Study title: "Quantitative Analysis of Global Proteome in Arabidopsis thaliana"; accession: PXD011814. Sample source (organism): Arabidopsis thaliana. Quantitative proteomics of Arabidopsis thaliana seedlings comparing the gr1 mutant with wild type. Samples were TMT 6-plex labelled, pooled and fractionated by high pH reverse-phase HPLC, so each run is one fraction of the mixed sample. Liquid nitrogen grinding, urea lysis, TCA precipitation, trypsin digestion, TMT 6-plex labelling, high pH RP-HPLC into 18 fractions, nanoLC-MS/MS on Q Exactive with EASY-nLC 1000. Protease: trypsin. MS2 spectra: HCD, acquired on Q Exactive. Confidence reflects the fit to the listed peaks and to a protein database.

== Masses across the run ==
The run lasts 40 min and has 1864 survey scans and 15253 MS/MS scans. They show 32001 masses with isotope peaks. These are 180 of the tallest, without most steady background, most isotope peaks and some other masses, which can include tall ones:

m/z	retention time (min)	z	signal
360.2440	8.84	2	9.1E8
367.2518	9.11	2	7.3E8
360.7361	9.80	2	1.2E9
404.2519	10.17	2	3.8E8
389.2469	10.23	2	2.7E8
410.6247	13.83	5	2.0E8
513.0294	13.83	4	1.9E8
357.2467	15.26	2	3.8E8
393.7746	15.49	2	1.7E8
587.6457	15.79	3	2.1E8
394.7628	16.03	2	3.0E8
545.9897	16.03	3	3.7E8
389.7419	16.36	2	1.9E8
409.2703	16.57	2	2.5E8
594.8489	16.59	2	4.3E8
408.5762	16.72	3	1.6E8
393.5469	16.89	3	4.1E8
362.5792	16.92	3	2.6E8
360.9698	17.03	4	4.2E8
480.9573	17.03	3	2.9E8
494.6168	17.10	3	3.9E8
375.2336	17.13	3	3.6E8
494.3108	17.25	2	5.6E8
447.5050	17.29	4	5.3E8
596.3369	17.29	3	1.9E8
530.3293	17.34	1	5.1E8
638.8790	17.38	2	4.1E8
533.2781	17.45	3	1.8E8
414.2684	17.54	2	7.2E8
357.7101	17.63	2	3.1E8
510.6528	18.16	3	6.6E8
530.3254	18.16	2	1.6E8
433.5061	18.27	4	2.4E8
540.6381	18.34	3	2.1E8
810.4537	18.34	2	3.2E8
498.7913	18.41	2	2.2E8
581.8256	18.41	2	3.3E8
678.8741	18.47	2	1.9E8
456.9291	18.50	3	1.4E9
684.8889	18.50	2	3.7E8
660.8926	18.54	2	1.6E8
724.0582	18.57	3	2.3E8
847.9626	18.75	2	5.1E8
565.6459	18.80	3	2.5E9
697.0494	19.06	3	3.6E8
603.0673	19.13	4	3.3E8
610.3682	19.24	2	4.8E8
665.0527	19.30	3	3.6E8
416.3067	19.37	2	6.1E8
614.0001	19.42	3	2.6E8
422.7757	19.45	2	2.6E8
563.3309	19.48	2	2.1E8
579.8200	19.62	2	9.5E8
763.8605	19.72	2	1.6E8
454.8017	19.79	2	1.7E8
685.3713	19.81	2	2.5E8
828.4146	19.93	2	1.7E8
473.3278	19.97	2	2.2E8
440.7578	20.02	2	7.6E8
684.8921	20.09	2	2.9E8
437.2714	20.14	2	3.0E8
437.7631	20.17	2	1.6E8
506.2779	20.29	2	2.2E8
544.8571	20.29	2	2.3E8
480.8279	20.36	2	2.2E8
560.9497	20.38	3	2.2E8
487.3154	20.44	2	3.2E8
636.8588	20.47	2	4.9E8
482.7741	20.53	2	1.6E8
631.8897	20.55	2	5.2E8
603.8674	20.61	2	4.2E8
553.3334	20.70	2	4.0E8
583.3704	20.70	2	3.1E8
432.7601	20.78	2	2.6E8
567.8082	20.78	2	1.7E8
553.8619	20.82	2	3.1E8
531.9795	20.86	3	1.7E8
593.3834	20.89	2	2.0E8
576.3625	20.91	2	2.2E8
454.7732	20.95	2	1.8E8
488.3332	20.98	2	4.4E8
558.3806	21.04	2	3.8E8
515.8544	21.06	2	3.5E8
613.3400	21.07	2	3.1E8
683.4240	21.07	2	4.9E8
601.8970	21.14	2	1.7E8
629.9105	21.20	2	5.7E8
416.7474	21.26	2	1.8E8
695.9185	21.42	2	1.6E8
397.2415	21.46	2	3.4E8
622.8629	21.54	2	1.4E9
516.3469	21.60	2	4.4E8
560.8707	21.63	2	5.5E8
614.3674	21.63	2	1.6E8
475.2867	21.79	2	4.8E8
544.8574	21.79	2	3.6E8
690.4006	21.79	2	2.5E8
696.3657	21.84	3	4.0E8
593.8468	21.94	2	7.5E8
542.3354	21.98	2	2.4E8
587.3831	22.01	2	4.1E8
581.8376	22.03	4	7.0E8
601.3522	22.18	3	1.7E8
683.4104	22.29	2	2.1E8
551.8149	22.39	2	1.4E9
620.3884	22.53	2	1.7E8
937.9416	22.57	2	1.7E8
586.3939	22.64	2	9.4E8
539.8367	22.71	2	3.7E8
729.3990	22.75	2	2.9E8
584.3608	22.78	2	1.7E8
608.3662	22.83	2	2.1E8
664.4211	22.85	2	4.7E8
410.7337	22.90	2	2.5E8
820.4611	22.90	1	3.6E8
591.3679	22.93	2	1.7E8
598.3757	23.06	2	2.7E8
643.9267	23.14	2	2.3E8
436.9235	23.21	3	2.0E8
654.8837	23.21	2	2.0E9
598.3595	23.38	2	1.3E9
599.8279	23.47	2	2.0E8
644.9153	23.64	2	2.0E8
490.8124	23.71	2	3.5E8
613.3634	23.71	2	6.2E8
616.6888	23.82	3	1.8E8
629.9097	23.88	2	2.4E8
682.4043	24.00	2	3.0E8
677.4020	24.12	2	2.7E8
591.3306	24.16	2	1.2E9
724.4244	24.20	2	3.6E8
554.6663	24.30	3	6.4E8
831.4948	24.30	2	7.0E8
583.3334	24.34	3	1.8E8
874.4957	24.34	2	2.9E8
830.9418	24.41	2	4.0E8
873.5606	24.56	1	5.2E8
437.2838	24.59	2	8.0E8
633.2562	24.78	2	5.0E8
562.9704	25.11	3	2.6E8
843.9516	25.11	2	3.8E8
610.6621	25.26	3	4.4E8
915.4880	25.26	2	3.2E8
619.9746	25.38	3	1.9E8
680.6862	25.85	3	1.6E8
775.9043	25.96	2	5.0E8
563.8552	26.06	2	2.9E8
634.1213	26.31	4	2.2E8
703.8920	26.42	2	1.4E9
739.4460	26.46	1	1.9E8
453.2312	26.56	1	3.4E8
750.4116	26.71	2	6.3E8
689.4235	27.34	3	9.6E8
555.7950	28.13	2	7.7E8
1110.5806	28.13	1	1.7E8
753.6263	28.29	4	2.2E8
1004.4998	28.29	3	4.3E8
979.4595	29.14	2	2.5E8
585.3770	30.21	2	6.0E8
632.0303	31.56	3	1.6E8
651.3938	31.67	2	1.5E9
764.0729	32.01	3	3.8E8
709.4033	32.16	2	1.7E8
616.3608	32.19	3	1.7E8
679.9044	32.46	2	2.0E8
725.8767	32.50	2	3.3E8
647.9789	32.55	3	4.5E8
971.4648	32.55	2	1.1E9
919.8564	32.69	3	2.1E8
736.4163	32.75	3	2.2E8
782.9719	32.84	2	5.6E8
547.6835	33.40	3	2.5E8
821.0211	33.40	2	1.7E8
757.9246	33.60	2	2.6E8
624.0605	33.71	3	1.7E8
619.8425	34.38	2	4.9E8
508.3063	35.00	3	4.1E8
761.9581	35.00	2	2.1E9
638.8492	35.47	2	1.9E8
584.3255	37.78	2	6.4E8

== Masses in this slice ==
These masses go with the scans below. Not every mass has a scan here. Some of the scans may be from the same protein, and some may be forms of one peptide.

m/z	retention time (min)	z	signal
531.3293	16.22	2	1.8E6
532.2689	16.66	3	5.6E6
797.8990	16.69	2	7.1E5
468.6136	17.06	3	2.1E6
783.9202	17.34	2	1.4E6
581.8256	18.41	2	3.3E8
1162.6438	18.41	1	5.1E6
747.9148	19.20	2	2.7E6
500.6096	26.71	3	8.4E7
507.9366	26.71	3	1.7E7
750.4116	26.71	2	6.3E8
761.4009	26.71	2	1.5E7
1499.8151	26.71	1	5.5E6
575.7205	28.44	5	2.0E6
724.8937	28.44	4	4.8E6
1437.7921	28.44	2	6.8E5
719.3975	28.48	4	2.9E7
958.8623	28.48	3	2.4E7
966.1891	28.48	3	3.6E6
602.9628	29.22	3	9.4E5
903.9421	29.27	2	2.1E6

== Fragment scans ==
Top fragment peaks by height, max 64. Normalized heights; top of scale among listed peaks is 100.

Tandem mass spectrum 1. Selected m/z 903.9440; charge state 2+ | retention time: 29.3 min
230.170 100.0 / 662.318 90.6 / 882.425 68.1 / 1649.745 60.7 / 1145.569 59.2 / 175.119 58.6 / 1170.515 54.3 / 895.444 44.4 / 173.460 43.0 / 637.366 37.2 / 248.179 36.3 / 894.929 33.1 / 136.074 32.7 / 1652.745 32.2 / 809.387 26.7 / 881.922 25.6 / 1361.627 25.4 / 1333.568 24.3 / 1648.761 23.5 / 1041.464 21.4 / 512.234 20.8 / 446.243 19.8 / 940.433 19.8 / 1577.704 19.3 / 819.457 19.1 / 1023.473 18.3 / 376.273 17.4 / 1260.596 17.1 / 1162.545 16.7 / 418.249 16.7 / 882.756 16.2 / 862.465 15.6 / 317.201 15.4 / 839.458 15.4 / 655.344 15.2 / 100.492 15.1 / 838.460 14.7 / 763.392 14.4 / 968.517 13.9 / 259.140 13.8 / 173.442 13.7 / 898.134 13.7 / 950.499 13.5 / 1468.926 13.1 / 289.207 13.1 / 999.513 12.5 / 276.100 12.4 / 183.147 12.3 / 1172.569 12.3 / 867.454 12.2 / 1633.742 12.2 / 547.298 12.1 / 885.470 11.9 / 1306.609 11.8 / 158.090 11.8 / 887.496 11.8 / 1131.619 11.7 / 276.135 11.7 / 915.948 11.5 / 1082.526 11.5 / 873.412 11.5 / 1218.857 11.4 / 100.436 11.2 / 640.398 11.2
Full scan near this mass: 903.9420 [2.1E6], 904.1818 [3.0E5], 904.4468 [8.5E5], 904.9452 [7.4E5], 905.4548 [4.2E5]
Assignment: (+229.16)-SETDFMTEYVVTR
Confidence in the match: almost certain
Lower-ranked matches: n/a
Assigned peaks:
immonium Y: 136.074
y1-NH3: 158.090
y1: 175.119
tag ion: 230.170
y2-NH3: 259.140
a1: 289.207
b1: 317.201
a2: 418.249
b2: 446.243
b3: 547.298
y5: 637.366
b4: 662.318
b5: 809.387
y7: 867.454
p-H2O^2: 894.929
p-NH3^2: 895.444
b6: 940.433
b7-H2O: 1023.473
b7: 1041.464
y9: 1145.569
b8: 1170.515
y10: 1260.596
b9: 1333.568
y11: 1361.627

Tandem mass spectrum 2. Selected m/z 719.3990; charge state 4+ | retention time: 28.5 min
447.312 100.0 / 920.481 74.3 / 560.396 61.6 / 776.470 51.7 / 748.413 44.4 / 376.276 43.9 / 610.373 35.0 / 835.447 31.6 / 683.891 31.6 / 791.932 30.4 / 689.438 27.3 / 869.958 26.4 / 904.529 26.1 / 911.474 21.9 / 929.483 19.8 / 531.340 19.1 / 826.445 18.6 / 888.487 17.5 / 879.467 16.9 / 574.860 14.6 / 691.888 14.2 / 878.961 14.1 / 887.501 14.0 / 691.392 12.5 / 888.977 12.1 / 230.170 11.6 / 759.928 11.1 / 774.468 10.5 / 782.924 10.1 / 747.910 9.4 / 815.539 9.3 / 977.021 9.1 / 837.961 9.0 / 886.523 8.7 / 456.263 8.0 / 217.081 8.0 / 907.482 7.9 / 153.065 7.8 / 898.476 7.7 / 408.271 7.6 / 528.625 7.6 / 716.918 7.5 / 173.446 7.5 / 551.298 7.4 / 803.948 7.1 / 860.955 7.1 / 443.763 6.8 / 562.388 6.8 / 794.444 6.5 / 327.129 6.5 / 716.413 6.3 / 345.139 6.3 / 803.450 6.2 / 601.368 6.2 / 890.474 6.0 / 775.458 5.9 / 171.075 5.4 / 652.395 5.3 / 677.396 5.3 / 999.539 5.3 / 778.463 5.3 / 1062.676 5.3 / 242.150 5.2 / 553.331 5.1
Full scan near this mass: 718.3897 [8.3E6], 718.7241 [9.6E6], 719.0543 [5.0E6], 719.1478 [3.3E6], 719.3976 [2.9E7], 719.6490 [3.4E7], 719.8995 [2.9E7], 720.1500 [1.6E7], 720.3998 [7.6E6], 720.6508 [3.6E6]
Assignment: (+229.16)-LK(+229.16)DFVSAM(+15.99)ESSSTIQSEIAK(+229.16)
Confidence in the match: almost certain
Lower-ranked matches: n/a
Assigned peaks:
int(ES): 217.081
tag ion: 230.170
int(IQ): 242.150
int(QSE-H2O): 327.129
int(QSE): 345.139
y1: 376.276
b3^2: 408.271
y6-H2O^2: 443.763
y2: 447.312
b5^2: 531.340
y3: 560.396
b6^2: 574.860
b7-H2O^2: 601.368
b7^2: 610.373
b8^2: 683.891
y4: 689.438
b9^2: 748.413
y5: 776.470
b10-H2O^2: 782.924
b10^2: 791.932
b3: 815.539
b11-H2O^2: 826.445
b11^2: 835.447
b12-H2O^2: 869.958
b12^2: 878.961
b12^2 isotope: 879.467
y6-H2O: 886.523
y6-NH3: 887.501
y6: 904.529
b13-H2O^2: 920.481
b13^2: 929.483
b14-H2O^2: 977.021

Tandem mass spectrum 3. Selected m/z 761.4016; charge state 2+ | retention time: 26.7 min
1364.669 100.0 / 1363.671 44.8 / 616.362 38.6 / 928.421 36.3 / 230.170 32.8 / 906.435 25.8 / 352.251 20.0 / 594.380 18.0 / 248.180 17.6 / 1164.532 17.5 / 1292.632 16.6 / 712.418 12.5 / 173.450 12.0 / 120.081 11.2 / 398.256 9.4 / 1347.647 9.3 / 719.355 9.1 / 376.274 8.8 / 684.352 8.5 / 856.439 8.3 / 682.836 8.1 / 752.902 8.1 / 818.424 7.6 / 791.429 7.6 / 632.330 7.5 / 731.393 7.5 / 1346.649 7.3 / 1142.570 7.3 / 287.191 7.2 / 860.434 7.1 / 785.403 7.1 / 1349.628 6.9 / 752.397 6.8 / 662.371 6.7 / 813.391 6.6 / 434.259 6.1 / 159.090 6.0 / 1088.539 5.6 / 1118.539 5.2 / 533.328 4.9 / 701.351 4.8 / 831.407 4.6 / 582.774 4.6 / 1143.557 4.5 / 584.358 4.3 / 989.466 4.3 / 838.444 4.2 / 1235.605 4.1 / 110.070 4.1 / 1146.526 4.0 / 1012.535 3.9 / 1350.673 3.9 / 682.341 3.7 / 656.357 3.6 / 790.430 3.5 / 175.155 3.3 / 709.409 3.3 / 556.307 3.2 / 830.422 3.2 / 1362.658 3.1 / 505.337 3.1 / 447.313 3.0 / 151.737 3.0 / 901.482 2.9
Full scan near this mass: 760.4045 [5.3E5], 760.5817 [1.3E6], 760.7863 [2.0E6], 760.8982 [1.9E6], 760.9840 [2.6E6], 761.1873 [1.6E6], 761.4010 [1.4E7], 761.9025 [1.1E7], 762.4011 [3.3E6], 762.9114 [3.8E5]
Assignment: (+229.16)-GFVEEDFAK(+229.16) with a sodium ion in place of a proton (+21.982 Da); the site is not settled
Confidence in the match: highly likely
Lower-ranked matches: n/a
Assigned peaks:
immonium F: 120.081
tag ion: 230.170
b1: 287.191
y1: 376.274
b2: 434.259
y2: 447.313
a3: 505.337
b3: 533.328
y3: 594.380
b4: 662.371
y4: 731.393
p-H2O^2: 752.397
p-H2O^2 isotope: 752.902
y5: 860.434
b6: 928.421
y6: 989.466
y7: 1088.539
b8: 1146.526
y8: 1235.605

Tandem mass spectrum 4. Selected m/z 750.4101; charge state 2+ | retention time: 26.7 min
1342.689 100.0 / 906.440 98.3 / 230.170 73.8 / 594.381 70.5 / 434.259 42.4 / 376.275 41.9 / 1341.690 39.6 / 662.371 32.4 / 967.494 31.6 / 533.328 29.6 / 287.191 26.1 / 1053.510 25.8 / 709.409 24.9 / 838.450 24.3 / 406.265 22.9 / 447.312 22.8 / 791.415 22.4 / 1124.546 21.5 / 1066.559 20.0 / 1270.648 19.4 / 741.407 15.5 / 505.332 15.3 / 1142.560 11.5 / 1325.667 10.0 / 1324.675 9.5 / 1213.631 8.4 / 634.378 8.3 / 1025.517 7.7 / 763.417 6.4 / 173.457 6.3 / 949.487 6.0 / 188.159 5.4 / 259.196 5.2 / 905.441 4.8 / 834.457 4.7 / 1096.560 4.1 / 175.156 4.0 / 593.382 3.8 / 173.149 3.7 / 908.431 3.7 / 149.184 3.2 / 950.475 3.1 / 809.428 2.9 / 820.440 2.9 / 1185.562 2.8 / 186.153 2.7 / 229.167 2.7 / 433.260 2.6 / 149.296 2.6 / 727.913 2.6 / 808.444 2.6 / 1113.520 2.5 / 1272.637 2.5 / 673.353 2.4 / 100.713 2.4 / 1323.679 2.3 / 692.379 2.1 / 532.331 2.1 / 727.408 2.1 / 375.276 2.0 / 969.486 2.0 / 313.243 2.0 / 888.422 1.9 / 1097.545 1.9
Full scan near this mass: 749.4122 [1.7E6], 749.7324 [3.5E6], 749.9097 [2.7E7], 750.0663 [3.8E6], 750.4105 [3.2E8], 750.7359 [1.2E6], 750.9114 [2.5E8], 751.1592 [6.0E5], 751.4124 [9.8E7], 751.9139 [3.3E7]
Relative to scan 3, the neutral mass is about 21.98 Da lighter. Shared peaks include that scan's b1, b2, b3, b4, y1, y2 and y3. Shifted by that mass: that scan's b6 to 906.440, b8 to 1124.546, y4 to 709.409, y5 to 838.450, y6 to 967.494.
Assignment: (+229.16)-GFVEEDFAK(+229.16)
Confidence in the match: almost certain
Lower-ranked matches: n/a
Assigned peaks:
tag ion: 230.170
a1: 259.196
b1: 287.191
y1: 376.275
a2: 406.265
b2: 434.259
y2: 447.312
a3: 505.332
b3: 533.328
y3: 594.381
a4: 634.378
b4: 662.371
y4-NH3: 692.379
y4: 709.409
p-H2O^2: 741.407
a5: 763.417
b5: 791.415
y5-H2O: 820.440
y5: 838.450
b6-H2O: 888.422
b6: 906.440
y6-H2O: 949.487
y6-NH3: 950.475
y6: 967.494
a7: 1025.517
b7: 1053.510
y7: 1066.559
b8: 1124.546
y8: 1213.631

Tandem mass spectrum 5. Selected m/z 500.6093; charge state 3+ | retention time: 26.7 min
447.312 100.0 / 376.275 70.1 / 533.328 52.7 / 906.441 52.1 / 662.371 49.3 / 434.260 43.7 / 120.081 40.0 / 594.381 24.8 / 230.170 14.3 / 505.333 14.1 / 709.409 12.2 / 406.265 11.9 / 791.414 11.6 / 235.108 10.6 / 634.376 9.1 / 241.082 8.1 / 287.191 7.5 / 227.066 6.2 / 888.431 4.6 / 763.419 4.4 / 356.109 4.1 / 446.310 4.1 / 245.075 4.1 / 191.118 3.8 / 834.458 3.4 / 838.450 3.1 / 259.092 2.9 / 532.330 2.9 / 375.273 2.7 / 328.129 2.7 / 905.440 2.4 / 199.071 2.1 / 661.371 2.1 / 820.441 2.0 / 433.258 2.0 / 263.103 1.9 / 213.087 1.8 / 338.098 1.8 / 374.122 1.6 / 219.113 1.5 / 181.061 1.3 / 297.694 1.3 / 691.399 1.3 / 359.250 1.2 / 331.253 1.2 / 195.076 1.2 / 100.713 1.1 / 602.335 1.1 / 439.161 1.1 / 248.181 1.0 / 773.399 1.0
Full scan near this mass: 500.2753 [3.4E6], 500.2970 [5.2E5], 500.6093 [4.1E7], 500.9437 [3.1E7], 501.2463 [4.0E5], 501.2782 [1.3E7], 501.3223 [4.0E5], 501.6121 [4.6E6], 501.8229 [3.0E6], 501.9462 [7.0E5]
The same neutral mass as scan 4, in a different charge state and at about the same time. Recurring here: scan 4's b4, b5, b6, y1, y2, y3, y4 and y5.
Assignment: (+229.16)-GFVEEDFAK(+229.16)
Confidence in the match: almost certain
Lower-ranked matches: n/a
Assigned peaks:
immonium F: 120.081
int(FA-CO): 191.118
int(FA): 219.113
int(ED-H2O): 227.066
tag ion: 230.170
int(DF-CO): 235.108
int(EE-H2O): 241.082
int(ED): 245.075
int(EE): 259.092
int(DF): 263.103
b1: 287.191
y3^2: 297.694
int(EED-H2O): 356.109
y1-NH3: 359.250
int(EED): 374.122
y1: 376.275
a2: 406.265
b2: 434.260
y2: 447.312
a3: 505.333
b3: 533.328
y3: 594.381
a4: 634.376
b4: 662.371
y4-H2O: 691.399
y4: 709.409
a5: 763.419
b5-H2O: 773.399
b5: 791.414
y5-H2O: 820.441
y5: 838.450
b6-H2O: 888.431
b6: 906.441

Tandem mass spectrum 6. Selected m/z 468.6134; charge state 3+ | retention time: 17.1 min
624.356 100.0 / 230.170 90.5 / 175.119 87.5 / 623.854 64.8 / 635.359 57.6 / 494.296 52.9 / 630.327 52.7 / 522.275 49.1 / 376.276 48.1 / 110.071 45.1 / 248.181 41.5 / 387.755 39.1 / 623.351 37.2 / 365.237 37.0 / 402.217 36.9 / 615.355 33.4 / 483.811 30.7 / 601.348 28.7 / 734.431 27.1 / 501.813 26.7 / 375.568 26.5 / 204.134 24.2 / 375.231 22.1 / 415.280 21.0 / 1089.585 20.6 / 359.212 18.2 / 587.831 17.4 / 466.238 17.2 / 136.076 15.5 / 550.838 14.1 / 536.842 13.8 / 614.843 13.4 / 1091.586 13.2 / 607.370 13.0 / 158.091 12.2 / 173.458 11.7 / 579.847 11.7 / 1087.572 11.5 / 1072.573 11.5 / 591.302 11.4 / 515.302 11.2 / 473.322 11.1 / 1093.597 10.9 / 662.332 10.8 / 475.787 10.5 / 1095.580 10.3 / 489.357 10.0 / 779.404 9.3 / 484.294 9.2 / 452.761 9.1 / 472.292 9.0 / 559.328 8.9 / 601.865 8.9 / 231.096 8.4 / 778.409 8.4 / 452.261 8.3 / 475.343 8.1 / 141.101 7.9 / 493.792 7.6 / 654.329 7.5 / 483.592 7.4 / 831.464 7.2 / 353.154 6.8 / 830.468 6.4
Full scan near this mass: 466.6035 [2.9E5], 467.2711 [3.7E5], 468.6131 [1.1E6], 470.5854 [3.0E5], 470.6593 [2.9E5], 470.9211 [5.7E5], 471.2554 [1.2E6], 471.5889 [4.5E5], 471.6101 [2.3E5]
Assignment: (+229.16)-GDIDK(+229.16)IER
Confidence in the match: almost certain
Lower-ranked matches: n/a
Assigned peaks:
y1-NH3: 158.091
y1: 175.119
tag ion: 230.170
y4^2: 387.755
b2: 402.217
b5^2: 494.296
y6^2: 501.813
b3: 515.302
b6^2: 550.838
y7^2: 559.328
b7^2: 615.355
b4: 630.327

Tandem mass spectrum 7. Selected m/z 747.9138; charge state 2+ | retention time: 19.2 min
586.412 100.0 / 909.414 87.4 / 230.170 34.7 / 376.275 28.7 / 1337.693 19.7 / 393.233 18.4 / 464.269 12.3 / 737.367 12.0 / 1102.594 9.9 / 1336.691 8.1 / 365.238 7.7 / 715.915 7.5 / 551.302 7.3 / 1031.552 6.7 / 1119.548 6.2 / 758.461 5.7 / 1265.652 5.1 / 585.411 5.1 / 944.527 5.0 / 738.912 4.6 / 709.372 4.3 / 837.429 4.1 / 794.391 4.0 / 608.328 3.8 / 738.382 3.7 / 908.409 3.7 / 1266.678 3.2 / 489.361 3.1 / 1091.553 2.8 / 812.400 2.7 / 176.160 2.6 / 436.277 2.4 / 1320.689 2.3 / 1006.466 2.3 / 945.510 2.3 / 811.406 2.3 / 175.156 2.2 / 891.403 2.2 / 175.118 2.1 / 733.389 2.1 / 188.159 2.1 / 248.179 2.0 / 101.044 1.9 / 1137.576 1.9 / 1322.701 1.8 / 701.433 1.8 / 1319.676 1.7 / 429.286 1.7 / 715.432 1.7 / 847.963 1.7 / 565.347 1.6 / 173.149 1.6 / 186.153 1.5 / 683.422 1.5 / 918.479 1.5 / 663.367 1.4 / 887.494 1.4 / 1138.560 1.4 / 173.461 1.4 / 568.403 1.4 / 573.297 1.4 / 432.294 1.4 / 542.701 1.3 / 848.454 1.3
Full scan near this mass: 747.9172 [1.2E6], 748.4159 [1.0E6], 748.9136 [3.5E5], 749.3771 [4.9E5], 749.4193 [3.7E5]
Assignment: (+229.16)-YASGEGDPIK(+229.16)
Confidence in the match: almost certain
Lower-ranked matches: n/a
Assigned peaks:
tag ion: 230.170
a1: 365.238
y1: 376.275
b1: 393.233
a2: 436.277
b2: 464.269
y2: 489.361
b3: 551.302
y3-H2O: 568.403
y3: 586.412
b4: 608.328
y4-H2O: 683.422
y4: 701.433
a5: 709.372
b5: 737.367
p-H2O^2: 738.912
y5: 758.461
b6: 794.391
y6: 887.494
b7-H2O: 891.403
b7: 909.414
y7: 944.527
b8: 1006.466
y8: 1031.552
a9: 1091.553
y9: 1102.594
b9: 1119.548

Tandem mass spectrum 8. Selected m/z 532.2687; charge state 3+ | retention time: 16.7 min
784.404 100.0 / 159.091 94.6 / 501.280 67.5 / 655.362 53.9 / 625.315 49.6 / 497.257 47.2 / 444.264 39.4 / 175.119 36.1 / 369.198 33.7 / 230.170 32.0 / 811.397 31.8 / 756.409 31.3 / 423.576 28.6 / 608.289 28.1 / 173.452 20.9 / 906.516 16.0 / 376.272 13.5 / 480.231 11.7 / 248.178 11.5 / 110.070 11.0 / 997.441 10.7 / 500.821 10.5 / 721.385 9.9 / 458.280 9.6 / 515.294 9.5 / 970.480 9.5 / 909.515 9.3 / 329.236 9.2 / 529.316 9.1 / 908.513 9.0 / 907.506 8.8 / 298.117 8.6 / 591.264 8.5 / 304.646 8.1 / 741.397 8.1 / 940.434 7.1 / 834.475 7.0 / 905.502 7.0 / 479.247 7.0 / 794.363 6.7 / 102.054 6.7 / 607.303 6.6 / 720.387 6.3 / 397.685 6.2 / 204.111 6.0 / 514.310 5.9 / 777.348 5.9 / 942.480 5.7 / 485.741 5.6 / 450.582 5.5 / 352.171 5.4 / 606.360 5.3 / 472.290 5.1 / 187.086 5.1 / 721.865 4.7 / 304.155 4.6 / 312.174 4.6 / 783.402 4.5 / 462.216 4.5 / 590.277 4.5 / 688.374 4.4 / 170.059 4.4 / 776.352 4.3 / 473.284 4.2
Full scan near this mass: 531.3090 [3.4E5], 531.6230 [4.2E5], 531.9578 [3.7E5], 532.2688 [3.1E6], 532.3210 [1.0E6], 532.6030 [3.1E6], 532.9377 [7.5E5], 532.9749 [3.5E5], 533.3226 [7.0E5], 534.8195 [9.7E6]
Assignment: (+229.16)-VDGPGEWQQGHR
Confidence in the match: almost certain
Lower-ranked matches: n/a
Assigned peaks:
immonium E: 102.054
immonium H: 110.070
immonium W: 159.091
y1: 175.119
tag ion: 230.170
y5-NH3^2: 304.646
y2: 312.174
b1: 329.236
y3-NH3: 352.171
y3: 369.198
y6-NH3^2: 397.685
b2: 444.264
y7-NH3^2: 462.216
a3: 473.284
y4-H2O: 479.247
y4-NH3: 480.231
y4: 497.257
b3: 501.280
y5-NH3: 608.289
y5: 625.315
b5: 655.362
a6: 756.409
b6: 784.404
y6-NH3: 794.363
y6: 811.397
y7: 940.434
a7: 942.480
b7: 970.480

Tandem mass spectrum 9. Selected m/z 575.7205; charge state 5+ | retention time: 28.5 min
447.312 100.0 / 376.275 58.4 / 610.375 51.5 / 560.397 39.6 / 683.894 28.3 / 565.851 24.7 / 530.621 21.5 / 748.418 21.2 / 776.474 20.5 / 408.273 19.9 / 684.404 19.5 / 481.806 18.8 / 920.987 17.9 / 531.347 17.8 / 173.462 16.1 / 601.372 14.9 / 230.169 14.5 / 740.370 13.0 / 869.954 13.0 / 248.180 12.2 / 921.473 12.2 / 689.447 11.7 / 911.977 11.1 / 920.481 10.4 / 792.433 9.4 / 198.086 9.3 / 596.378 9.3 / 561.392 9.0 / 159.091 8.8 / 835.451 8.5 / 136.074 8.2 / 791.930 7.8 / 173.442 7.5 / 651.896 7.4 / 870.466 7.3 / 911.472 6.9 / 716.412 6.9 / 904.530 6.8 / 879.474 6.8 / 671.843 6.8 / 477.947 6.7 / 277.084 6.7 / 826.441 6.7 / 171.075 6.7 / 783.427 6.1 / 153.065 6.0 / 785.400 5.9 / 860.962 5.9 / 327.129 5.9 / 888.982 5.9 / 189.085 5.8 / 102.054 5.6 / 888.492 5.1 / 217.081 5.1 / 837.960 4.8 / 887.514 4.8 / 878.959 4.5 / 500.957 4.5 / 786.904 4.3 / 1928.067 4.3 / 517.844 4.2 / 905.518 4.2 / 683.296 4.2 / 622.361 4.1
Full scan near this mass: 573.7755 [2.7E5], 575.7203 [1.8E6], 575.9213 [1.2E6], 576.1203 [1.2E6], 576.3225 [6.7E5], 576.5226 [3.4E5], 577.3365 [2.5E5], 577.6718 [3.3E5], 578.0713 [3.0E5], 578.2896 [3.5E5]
The same neutral mass as scan 2, at another charge and at about the same time. The peaks in common include scan 2's b11^2, b12^2, y1, y2, y3, y4, y5 and y6.
Assignment: (+229.16)-LK(+229.16)DFVSAM(+15.99)ESSSTIQSEIAK(+229.16)
Confidence in the match: almost certain
Lower-ranked matches: n/a
Assigned peaks:
immonium E: 102.054
int(ST-H2O): 171.075
int(ST): 189.085
int(ES): 217.081
tag ion: 230.169
int(M(+15.99)E): 277.084
y1: 376.275
b3^2: 408.273
y2: 447.312
b4^2: 481.806
b5^2: 531.347
y3: 560.397
b6-H2O^2: 565.851
b7-H2O^2: 601.372
b7^2: 610.375
b8^2: 683.894
y4: 689.447
b9^2: 748.418
y5: 776.474
b10-NH3^2: 783.427
b10^2: 791.930
b10^2 isotope: 792.433
b11-H2O^2: 826.441
b11^2: 835.451
b12-H2O^2: 869.954
b12^2: 878.959
y6-NH3: 887.514
y6: 904.530
b13-H2O^2: 920.481
b13-NH3^2: 920.987

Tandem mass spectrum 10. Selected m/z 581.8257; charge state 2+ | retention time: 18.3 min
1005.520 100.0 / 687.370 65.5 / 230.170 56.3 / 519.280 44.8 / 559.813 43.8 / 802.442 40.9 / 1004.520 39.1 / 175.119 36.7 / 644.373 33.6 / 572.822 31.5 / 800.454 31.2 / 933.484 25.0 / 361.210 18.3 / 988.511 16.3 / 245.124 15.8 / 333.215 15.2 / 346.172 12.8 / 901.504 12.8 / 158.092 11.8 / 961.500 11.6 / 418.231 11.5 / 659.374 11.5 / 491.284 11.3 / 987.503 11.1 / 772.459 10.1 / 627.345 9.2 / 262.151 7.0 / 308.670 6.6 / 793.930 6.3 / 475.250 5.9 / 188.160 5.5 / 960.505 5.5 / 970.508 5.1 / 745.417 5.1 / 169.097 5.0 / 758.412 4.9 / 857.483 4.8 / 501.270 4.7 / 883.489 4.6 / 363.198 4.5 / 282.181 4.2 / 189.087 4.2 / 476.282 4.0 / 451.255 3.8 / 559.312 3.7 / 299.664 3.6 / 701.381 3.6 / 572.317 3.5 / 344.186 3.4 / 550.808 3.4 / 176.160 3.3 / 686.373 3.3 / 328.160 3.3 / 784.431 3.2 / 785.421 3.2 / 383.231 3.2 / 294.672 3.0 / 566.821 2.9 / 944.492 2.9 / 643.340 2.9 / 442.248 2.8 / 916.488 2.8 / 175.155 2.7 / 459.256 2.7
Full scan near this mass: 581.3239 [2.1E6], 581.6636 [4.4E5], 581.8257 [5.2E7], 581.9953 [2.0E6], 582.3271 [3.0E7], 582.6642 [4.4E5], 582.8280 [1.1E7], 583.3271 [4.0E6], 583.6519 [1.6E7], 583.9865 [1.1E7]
Assignment: (+229.16)-MGTPALTSR
Confidence in the match: almost certain
Lower-ranked matches: n/a
Assigned peaks:
y1-NH3: 158.092
int(PA): 169.097
y1: 175.119
int(TS): 189.087
tag ion: 230.170
y2-NH3: 245.124
y2: 262.151
int(PAL): 282.181
a1: 333.215
y3-NH3: 346.172
b1: 361.210
y3: 363.198
int(TPAL): 383.231
b2: 418.231
y4-NH3: 459.256
y4: 476.282
a3: 491.284
b3-H2O: 501.270
b3: 519.280
p-H2O^2: 572.822
y6-NH3: 627.345
y6: 644.373
a5: 659.374
b5: 687.370
y7: 745.417
a6: 772.459
y8-H2O: 784.431
y8-NH3: 785.421
b6: 800.454
y8: 802.442
b7-H2O: 883.489
b7: 901.504

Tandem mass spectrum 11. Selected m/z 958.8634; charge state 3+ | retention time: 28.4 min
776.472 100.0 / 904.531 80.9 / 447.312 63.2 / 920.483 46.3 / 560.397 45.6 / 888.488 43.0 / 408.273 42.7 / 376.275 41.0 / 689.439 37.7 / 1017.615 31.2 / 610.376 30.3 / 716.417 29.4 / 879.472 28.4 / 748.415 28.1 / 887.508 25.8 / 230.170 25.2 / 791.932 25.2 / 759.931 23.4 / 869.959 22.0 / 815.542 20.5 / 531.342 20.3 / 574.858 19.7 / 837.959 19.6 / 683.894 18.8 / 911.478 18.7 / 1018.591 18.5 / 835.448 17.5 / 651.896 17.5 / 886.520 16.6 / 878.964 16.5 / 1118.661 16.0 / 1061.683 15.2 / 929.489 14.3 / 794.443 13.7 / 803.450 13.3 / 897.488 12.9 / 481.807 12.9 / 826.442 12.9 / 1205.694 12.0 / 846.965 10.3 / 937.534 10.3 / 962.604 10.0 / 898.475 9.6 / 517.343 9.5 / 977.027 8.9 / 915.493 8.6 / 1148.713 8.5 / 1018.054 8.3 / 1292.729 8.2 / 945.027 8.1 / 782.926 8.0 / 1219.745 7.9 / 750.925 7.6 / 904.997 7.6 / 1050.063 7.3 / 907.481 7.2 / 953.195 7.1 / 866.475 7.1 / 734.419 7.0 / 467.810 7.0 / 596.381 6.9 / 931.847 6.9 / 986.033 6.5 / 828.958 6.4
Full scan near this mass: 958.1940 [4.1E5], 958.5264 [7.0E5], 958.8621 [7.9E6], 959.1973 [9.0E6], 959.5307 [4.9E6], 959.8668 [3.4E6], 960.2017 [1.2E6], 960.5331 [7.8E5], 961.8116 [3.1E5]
The same neutral mass as scan 2, in a different charge state and at about the same time. Shared peaks include scan 2's b12^2, b13^2, y1, y2, y3, y4, y5 and y6.
Assignment: (+229.16)-LK(+229.16)DFVSAM(+15.99)ESSSTIQSEIAK(+229.16)
Confidence in the match: almost certain
Lower-ranked matches: n/a
Assigned peaks:
tag ion: 230.170
y1: 376.275
b3^2: 408.273
y2: 447.312
b4^2: 481.807
b5^2: 531.342
y3: 560.397
b6^2: 574.858
b7^2: 610.376
b8^2: 683.894
y4: 689.439
b9^2: 748.415
y5: 776.472
b10-H2O^2: 782.926
b10^2: 791.932
b3: 815.542
b11-H2O^2: 826.442
b11^2: 835.448
b12-H2O^2: 869.959
b12^2: 878.964
b12^2 isotope: 879.472
y6-H2O: 886.520
y6-NH3: 887.508
y6: 904.531
b13-H2O^2: 920.483
b13^2: 929.489
p-CH4SO^3: 937.534
p-NH3^3: 953.195
b4: 962.604
b14-H2O^2: 977.027
b14^2: 986.033
y7: 1017.615
b15^2: 1050.063
b5: 1061.683
y8: 1118.661
b6: 1148.713
y9: 1205.694
b7: 1219.745
y10: 1292.729

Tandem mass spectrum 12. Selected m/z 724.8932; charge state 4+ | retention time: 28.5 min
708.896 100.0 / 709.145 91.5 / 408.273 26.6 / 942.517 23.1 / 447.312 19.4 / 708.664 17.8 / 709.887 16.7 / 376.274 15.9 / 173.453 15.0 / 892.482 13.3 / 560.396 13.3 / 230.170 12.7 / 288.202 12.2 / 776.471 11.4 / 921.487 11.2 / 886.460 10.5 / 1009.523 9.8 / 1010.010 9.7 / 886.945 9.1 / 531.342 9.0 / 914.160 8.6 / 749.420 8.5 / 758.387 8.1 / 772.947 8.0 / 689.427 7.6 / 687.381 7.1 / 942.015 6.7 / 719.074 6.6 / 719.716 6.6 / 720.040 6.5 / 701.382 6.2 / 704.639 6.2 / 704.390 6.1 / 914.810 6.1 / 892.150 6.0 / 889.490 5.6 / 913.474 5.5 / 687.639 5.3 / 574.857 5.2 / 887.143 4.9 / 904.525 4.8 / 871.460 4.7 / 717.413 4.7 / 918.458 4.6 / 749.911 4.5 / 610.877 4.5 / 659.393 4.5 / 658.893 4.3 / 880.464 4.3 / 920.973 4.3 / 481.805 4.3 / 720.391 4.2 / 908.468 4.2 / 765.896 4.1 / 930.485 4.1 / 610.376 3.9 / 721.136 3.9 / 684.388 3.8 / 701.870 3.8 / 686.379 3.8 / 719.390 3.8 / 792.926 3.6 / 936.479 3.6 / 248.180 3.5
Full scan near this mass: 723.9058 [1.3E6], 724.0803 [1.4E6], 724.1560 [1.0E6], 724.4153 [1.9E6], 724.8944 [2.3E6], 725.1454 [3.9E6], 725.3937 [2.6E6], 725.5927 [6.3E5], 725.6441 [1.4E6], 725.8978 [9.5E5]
Against scan 11, this peptide measures about 21.98 Da heavier. The peaks in common include that scan's b5^2, b6^2, b7^2, y1, y2, y3, y5 and y6.
Assignment: (+229.16)-LK(+229.16)DFVSAM(+15.99)ESSSTIQSEIAK(+229.16) plus a sodium ion in place of a proton (+21.982 Da), site not determined
Confidence in the match: highly likely
Lower-ranked matches: n/a
Assigned peaks:
tag ion: 230.170
y1: 376.274
b3^2: 408.273
y2: 447.312
b4^2: 481.805
b5^2: 531.342
y3: 560.396
b6^2: 574.857
b7^2: 610.376
b7^2 isotope: 610.877
p-CH4SO^4: 708.896
p-CH4SO^4 isotope: 709.145
p-H2O^4: 720.391
y12^2: 765.896
y5: 776.471
y6: 904.525

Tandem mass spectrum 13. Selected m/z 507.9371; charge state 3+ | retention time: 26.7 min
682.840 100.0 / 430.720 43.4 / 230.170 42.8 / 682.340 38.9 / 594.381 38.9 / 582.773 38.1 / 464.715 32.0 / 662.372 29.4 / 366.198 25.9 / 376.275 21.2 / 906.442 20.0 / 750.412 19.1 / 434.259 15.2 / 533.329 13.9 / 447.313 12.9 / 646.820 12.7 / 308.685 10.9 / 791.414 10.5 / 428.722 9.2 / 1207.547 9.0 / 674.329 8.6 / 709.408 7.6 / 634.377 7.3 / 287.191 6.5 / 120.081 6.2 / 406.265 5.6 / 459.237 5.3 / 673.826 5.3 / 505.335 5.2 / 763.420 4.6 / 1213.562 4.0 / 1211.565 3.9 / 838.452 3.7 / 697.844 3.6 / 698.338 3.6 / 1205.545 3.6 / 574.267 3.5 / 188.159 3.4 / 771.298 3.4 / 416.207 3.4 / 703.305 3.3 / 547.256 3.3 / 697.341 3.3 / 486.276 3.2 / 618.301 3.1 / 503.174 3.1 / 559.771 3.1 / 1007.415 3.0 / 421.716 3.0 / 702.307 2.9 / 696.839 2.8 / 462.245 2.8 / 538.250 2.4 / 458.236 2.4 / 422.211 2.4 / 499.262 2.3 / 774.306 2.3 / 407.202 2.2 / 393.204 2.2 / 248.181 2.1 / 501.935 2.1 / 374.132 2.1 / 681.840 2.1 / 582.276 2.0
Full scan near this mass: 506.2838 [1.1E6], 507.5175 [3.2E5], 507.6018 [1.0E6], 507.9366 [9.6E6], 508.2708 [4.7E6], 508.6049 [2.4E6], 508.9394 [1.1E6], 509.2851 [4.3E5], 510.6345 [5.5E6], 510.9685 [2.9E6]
The same neutral mass as scan 3, in a different charge state and at about the same time. Shared peaks include that scan's b1, b2, b3, b4, y1, y2 and y3.
Assignment: (+229.16)-GFVEEDFAK(+229.16) with a sodium ion in place of a proton (+21.982 Da) (unlocalised)
Confidence in the match: highly likely
Lower-ranked matches: n/a
Assigned peaks:
immonium F: 120.081
tag ion: 230.170
b1: 287.191
y4^2: 366.198
y1: 376.275
a2: 406.265
y5-H2O^2: 421.716
y5-NH3^2: 422.211
y5^2: 430.720
b2: 434.259
y2: 447.313
p-H2O^3: 501.935
a3: 505.335
b3: 533.329
y3: 594.381
a4: 634.377
b4: 662.372
a5: 763.420
b5: 791.414

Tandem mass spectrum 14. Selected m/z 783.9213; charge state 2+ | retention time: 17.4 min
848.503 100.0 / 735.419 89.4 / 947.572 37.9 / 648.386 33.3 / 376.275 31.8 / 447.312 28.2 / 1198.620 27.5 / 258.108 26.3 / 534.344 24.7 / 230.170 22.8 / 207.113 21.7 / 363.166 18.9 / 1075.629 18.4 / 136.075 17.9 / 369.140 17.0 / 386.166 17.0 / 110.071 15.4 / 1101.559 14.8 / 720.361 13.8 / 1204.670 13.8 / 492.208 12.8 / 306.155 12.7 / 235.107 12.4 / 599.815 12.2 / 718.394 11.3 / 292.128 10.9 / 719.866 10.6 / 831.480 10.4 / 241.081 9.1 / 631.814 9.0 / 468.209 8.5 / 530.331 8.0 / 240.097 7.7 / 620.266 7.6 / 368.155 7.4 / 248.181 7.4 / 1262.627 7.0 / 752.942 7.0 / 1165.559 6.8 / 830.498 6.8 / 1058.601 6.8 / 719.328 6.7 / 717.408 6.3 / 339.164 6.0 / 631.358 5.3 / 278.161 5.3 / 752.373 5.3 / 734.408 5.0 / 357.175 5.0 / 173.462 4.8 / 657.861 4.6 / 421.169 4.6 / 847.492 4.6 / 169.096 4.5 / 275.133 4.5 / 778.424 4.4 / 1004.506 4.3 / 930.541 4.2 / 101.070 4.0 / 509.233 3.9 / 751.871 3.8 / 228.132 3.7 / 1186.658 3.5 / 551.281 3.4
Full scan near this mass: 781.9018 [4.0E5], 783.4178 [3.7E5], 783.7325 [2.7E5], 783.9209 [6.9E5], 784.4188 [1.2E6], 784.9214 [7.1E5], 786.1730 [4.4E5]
Assignment: AYQEQVLSNSAK(+229.16)
Confidence in the match: almost certain
Lower-ranked matches: n/a
Assigned peaks:
immonium Q: 101.070
immonium Y: 136.075
a2: 207.113
int(QV): 228.132
tag ion: 230.170
b2: 235.107
int(QE-H2O): 240.097
int(QE): 258.108
int(YQ): 292.128
int(EQV-H2O): 339.164
int(EQV): 357.175
b3: 363.166
int(QEQ-H2O): 368.155
y1: 376.275
int(QEQ): 386.166
int(YQE): 421.169
y2: 447.312
b4: 492.208
y3: 534.344
b5: 620.266
y4-NH3: 631.358
y4: 648.386
y10-H2O^2: 657.861
y5-H2O: 717.408
y5-NH3: 718.394
b6: 719.328
y5: 735.419
y6-H2O: 830.498
y6-NH3: 831.480
y6: 848.503
y7-NH3: 930.541
y7: 947.572
y8-NH3: 1058.601
y8: 1075.629
y9-H2O: 1186.658
y9: 1204.670

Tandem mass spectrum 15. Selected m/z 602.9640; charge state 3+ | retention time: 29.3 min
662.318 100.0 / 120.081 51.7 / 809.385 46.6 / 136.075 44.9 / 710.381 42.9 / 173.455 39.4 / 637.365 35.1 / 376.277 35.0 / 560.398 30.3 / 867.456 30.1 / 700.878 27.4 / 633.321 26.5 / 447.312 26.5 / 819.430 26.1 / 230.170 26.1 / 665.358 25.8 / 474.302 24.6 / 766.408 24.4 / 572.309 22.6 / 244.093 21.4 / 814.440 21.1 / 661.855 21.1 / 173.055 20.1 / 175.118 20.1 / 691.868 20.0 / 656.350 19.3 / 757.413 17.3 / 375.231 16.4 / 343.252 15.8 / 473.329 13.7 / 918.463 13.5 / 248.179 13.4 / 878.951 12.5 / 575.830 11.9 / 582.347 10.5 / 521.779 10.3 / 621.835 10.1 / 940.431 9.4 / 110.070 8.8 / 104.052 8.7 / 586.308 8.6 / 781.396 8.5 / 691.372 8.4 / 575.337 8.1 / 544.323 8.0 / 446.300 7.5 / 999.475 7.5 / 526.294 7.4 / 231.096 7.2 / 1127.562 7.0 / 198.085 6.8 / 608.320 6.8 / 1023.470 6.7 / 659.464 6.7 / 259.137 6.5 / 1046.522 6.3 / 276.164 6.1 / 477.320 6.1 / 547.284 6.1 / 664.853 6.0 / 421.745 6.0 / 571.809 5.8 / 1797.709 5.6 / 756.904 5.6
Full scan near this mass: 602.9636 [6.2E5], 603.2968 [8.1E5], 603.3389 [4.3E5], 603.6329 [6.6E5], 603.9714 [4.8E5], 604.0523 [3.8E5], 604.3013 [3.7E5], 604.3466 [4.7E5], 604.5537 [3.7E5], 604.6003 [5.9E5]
Same neutral mass as scan 1, at another charge and at about the same time. The peaks in common include scan 1's b4, b5, b6, y1, y5 and y7.
Assignment: (+229.16)-SETDFMTEYVVTR
Confidence in the match: almost certain
Lower-ranked matches: n/a
Assigned peaks:
immonium M: 104.052
immonium F: 120.081
immonium Y: 136.075
y1: 175.118
tag ion: 230.170
y2-NH3: 259.137
y2: 276.164
y3: 375.231
y4: 474.302
y5: 637.365
b4: 662.318
y6: 766.408
a5: 781.396
b5: 809.385
y7: 867.456
b6: 940.431
b7-H2O: 1023.470
y9-H2O: 1127.562

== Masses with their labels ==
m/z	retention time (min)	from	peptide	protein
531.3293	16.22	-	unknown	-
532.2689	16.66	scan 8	(+229.16)-VDGPGEWQQGHR	ISA3
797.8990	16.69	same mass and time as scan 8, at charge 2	(+229.16)-VDGPGEWQQGHR	ISA3
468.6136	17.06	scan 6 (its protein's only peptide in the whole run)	(+229.16)-GDIDK(+229.16)IER	CDC73 (rests on one peptide)
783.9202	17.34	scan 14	AYQEQVLSNSAK(+229.16)	SHM1
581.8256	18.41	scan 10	(+229.16)-MGTPALTSR	SHM1 (or a close relative)
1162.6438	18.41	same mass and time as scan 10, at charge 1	(+229.16)-MGTPALTSR	SHM1 (or a close relative)
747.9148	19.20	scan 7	(+229.16)-YASGEGDPIK(+229.16)	ISA3
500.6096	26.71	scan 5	(+229.16)-GFVEEDFAK(+229.16)	SHM1
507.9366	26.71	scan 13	(+229.16)-GFVEEDFAK(+229.16) with a sodium ion in place of a proton (+21.982 Da) (unlocalised)	SHM1
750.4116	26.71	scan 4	(+229.16)-GFVEEDFAK(+229.16)	SHM1
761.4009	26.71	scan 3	(+229.16)-GFVEEDFAK(+229.16) with a sodium ion in place of a proton (+21.982 Da) (unlocalised)	SHM1
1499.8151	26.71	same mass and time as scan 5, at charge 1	(+229.16)-GFVEEDFAK(+229.16)	SHM1
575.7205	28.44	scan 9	(+229.16)-LK(+229.16)DFVSAM(+15.99)ESSSTIQSEIAK(+229.16)	SHM1
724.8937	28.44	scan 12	(+229.16)-LK(+229.16)DFVSAM(+15.99)ESSSTIQSEIAK(+229.16) + a sodium ion in place of a proton (+21.982 Da) (site open)	SHM1
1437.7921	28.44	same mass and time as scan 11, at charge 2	(+229.16)-LK(+229.16)DFVSAM(+15.99)ESSSTIQSEIAK(+229.16)	SHM1
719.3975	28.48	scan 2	(+229.16)-LK(+229.16)DFVSAM(+15.99)ESSSTIQSEIAK(+229.16)	SHM1
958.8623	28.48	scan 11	(+229.16)-LK(+229.16)DFVSAM(+15.99)ESSSTIQSEIAK(+229.16)	SHM1
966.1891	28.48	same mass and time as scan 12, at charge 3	(+229.16)-LK(+229.16)DFVSAM(+15.99)ESSSTIQSEIAK(+229.16) with a sodium ion in place of a proton (+21.982 Da) (unlocalised)	SHM1
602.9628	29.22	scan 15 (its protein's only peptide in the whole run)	(+229.16)-SETDFMTEYVVTR	MPK4 (or a close relative) (rests on one peptide)
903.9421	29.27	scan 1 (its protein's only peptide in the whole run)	(+229.16)-SETDFMTEYVVTR	MPK4 (or a close relative) (rests on one peptide)

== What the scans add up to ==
- Scans 2, 3, 4, 5, 9, 10, 11, 12, 13 and 14: 4 peptides of Serine hydroxymethyltransferase 1, mitochondrial (SHM1, Q9SZJ5). These scans cover residues 354-365, 431-448 and 472-491 of its 517 residues. 1 of the peptides could also come from a close relative.
- Scans 7 and 8: 2 peptides of Isoamylase 3, chloroplastic (ISA3, Q9M0S5). These scans cover residues 167-178 and 321-330 of its 764 residues.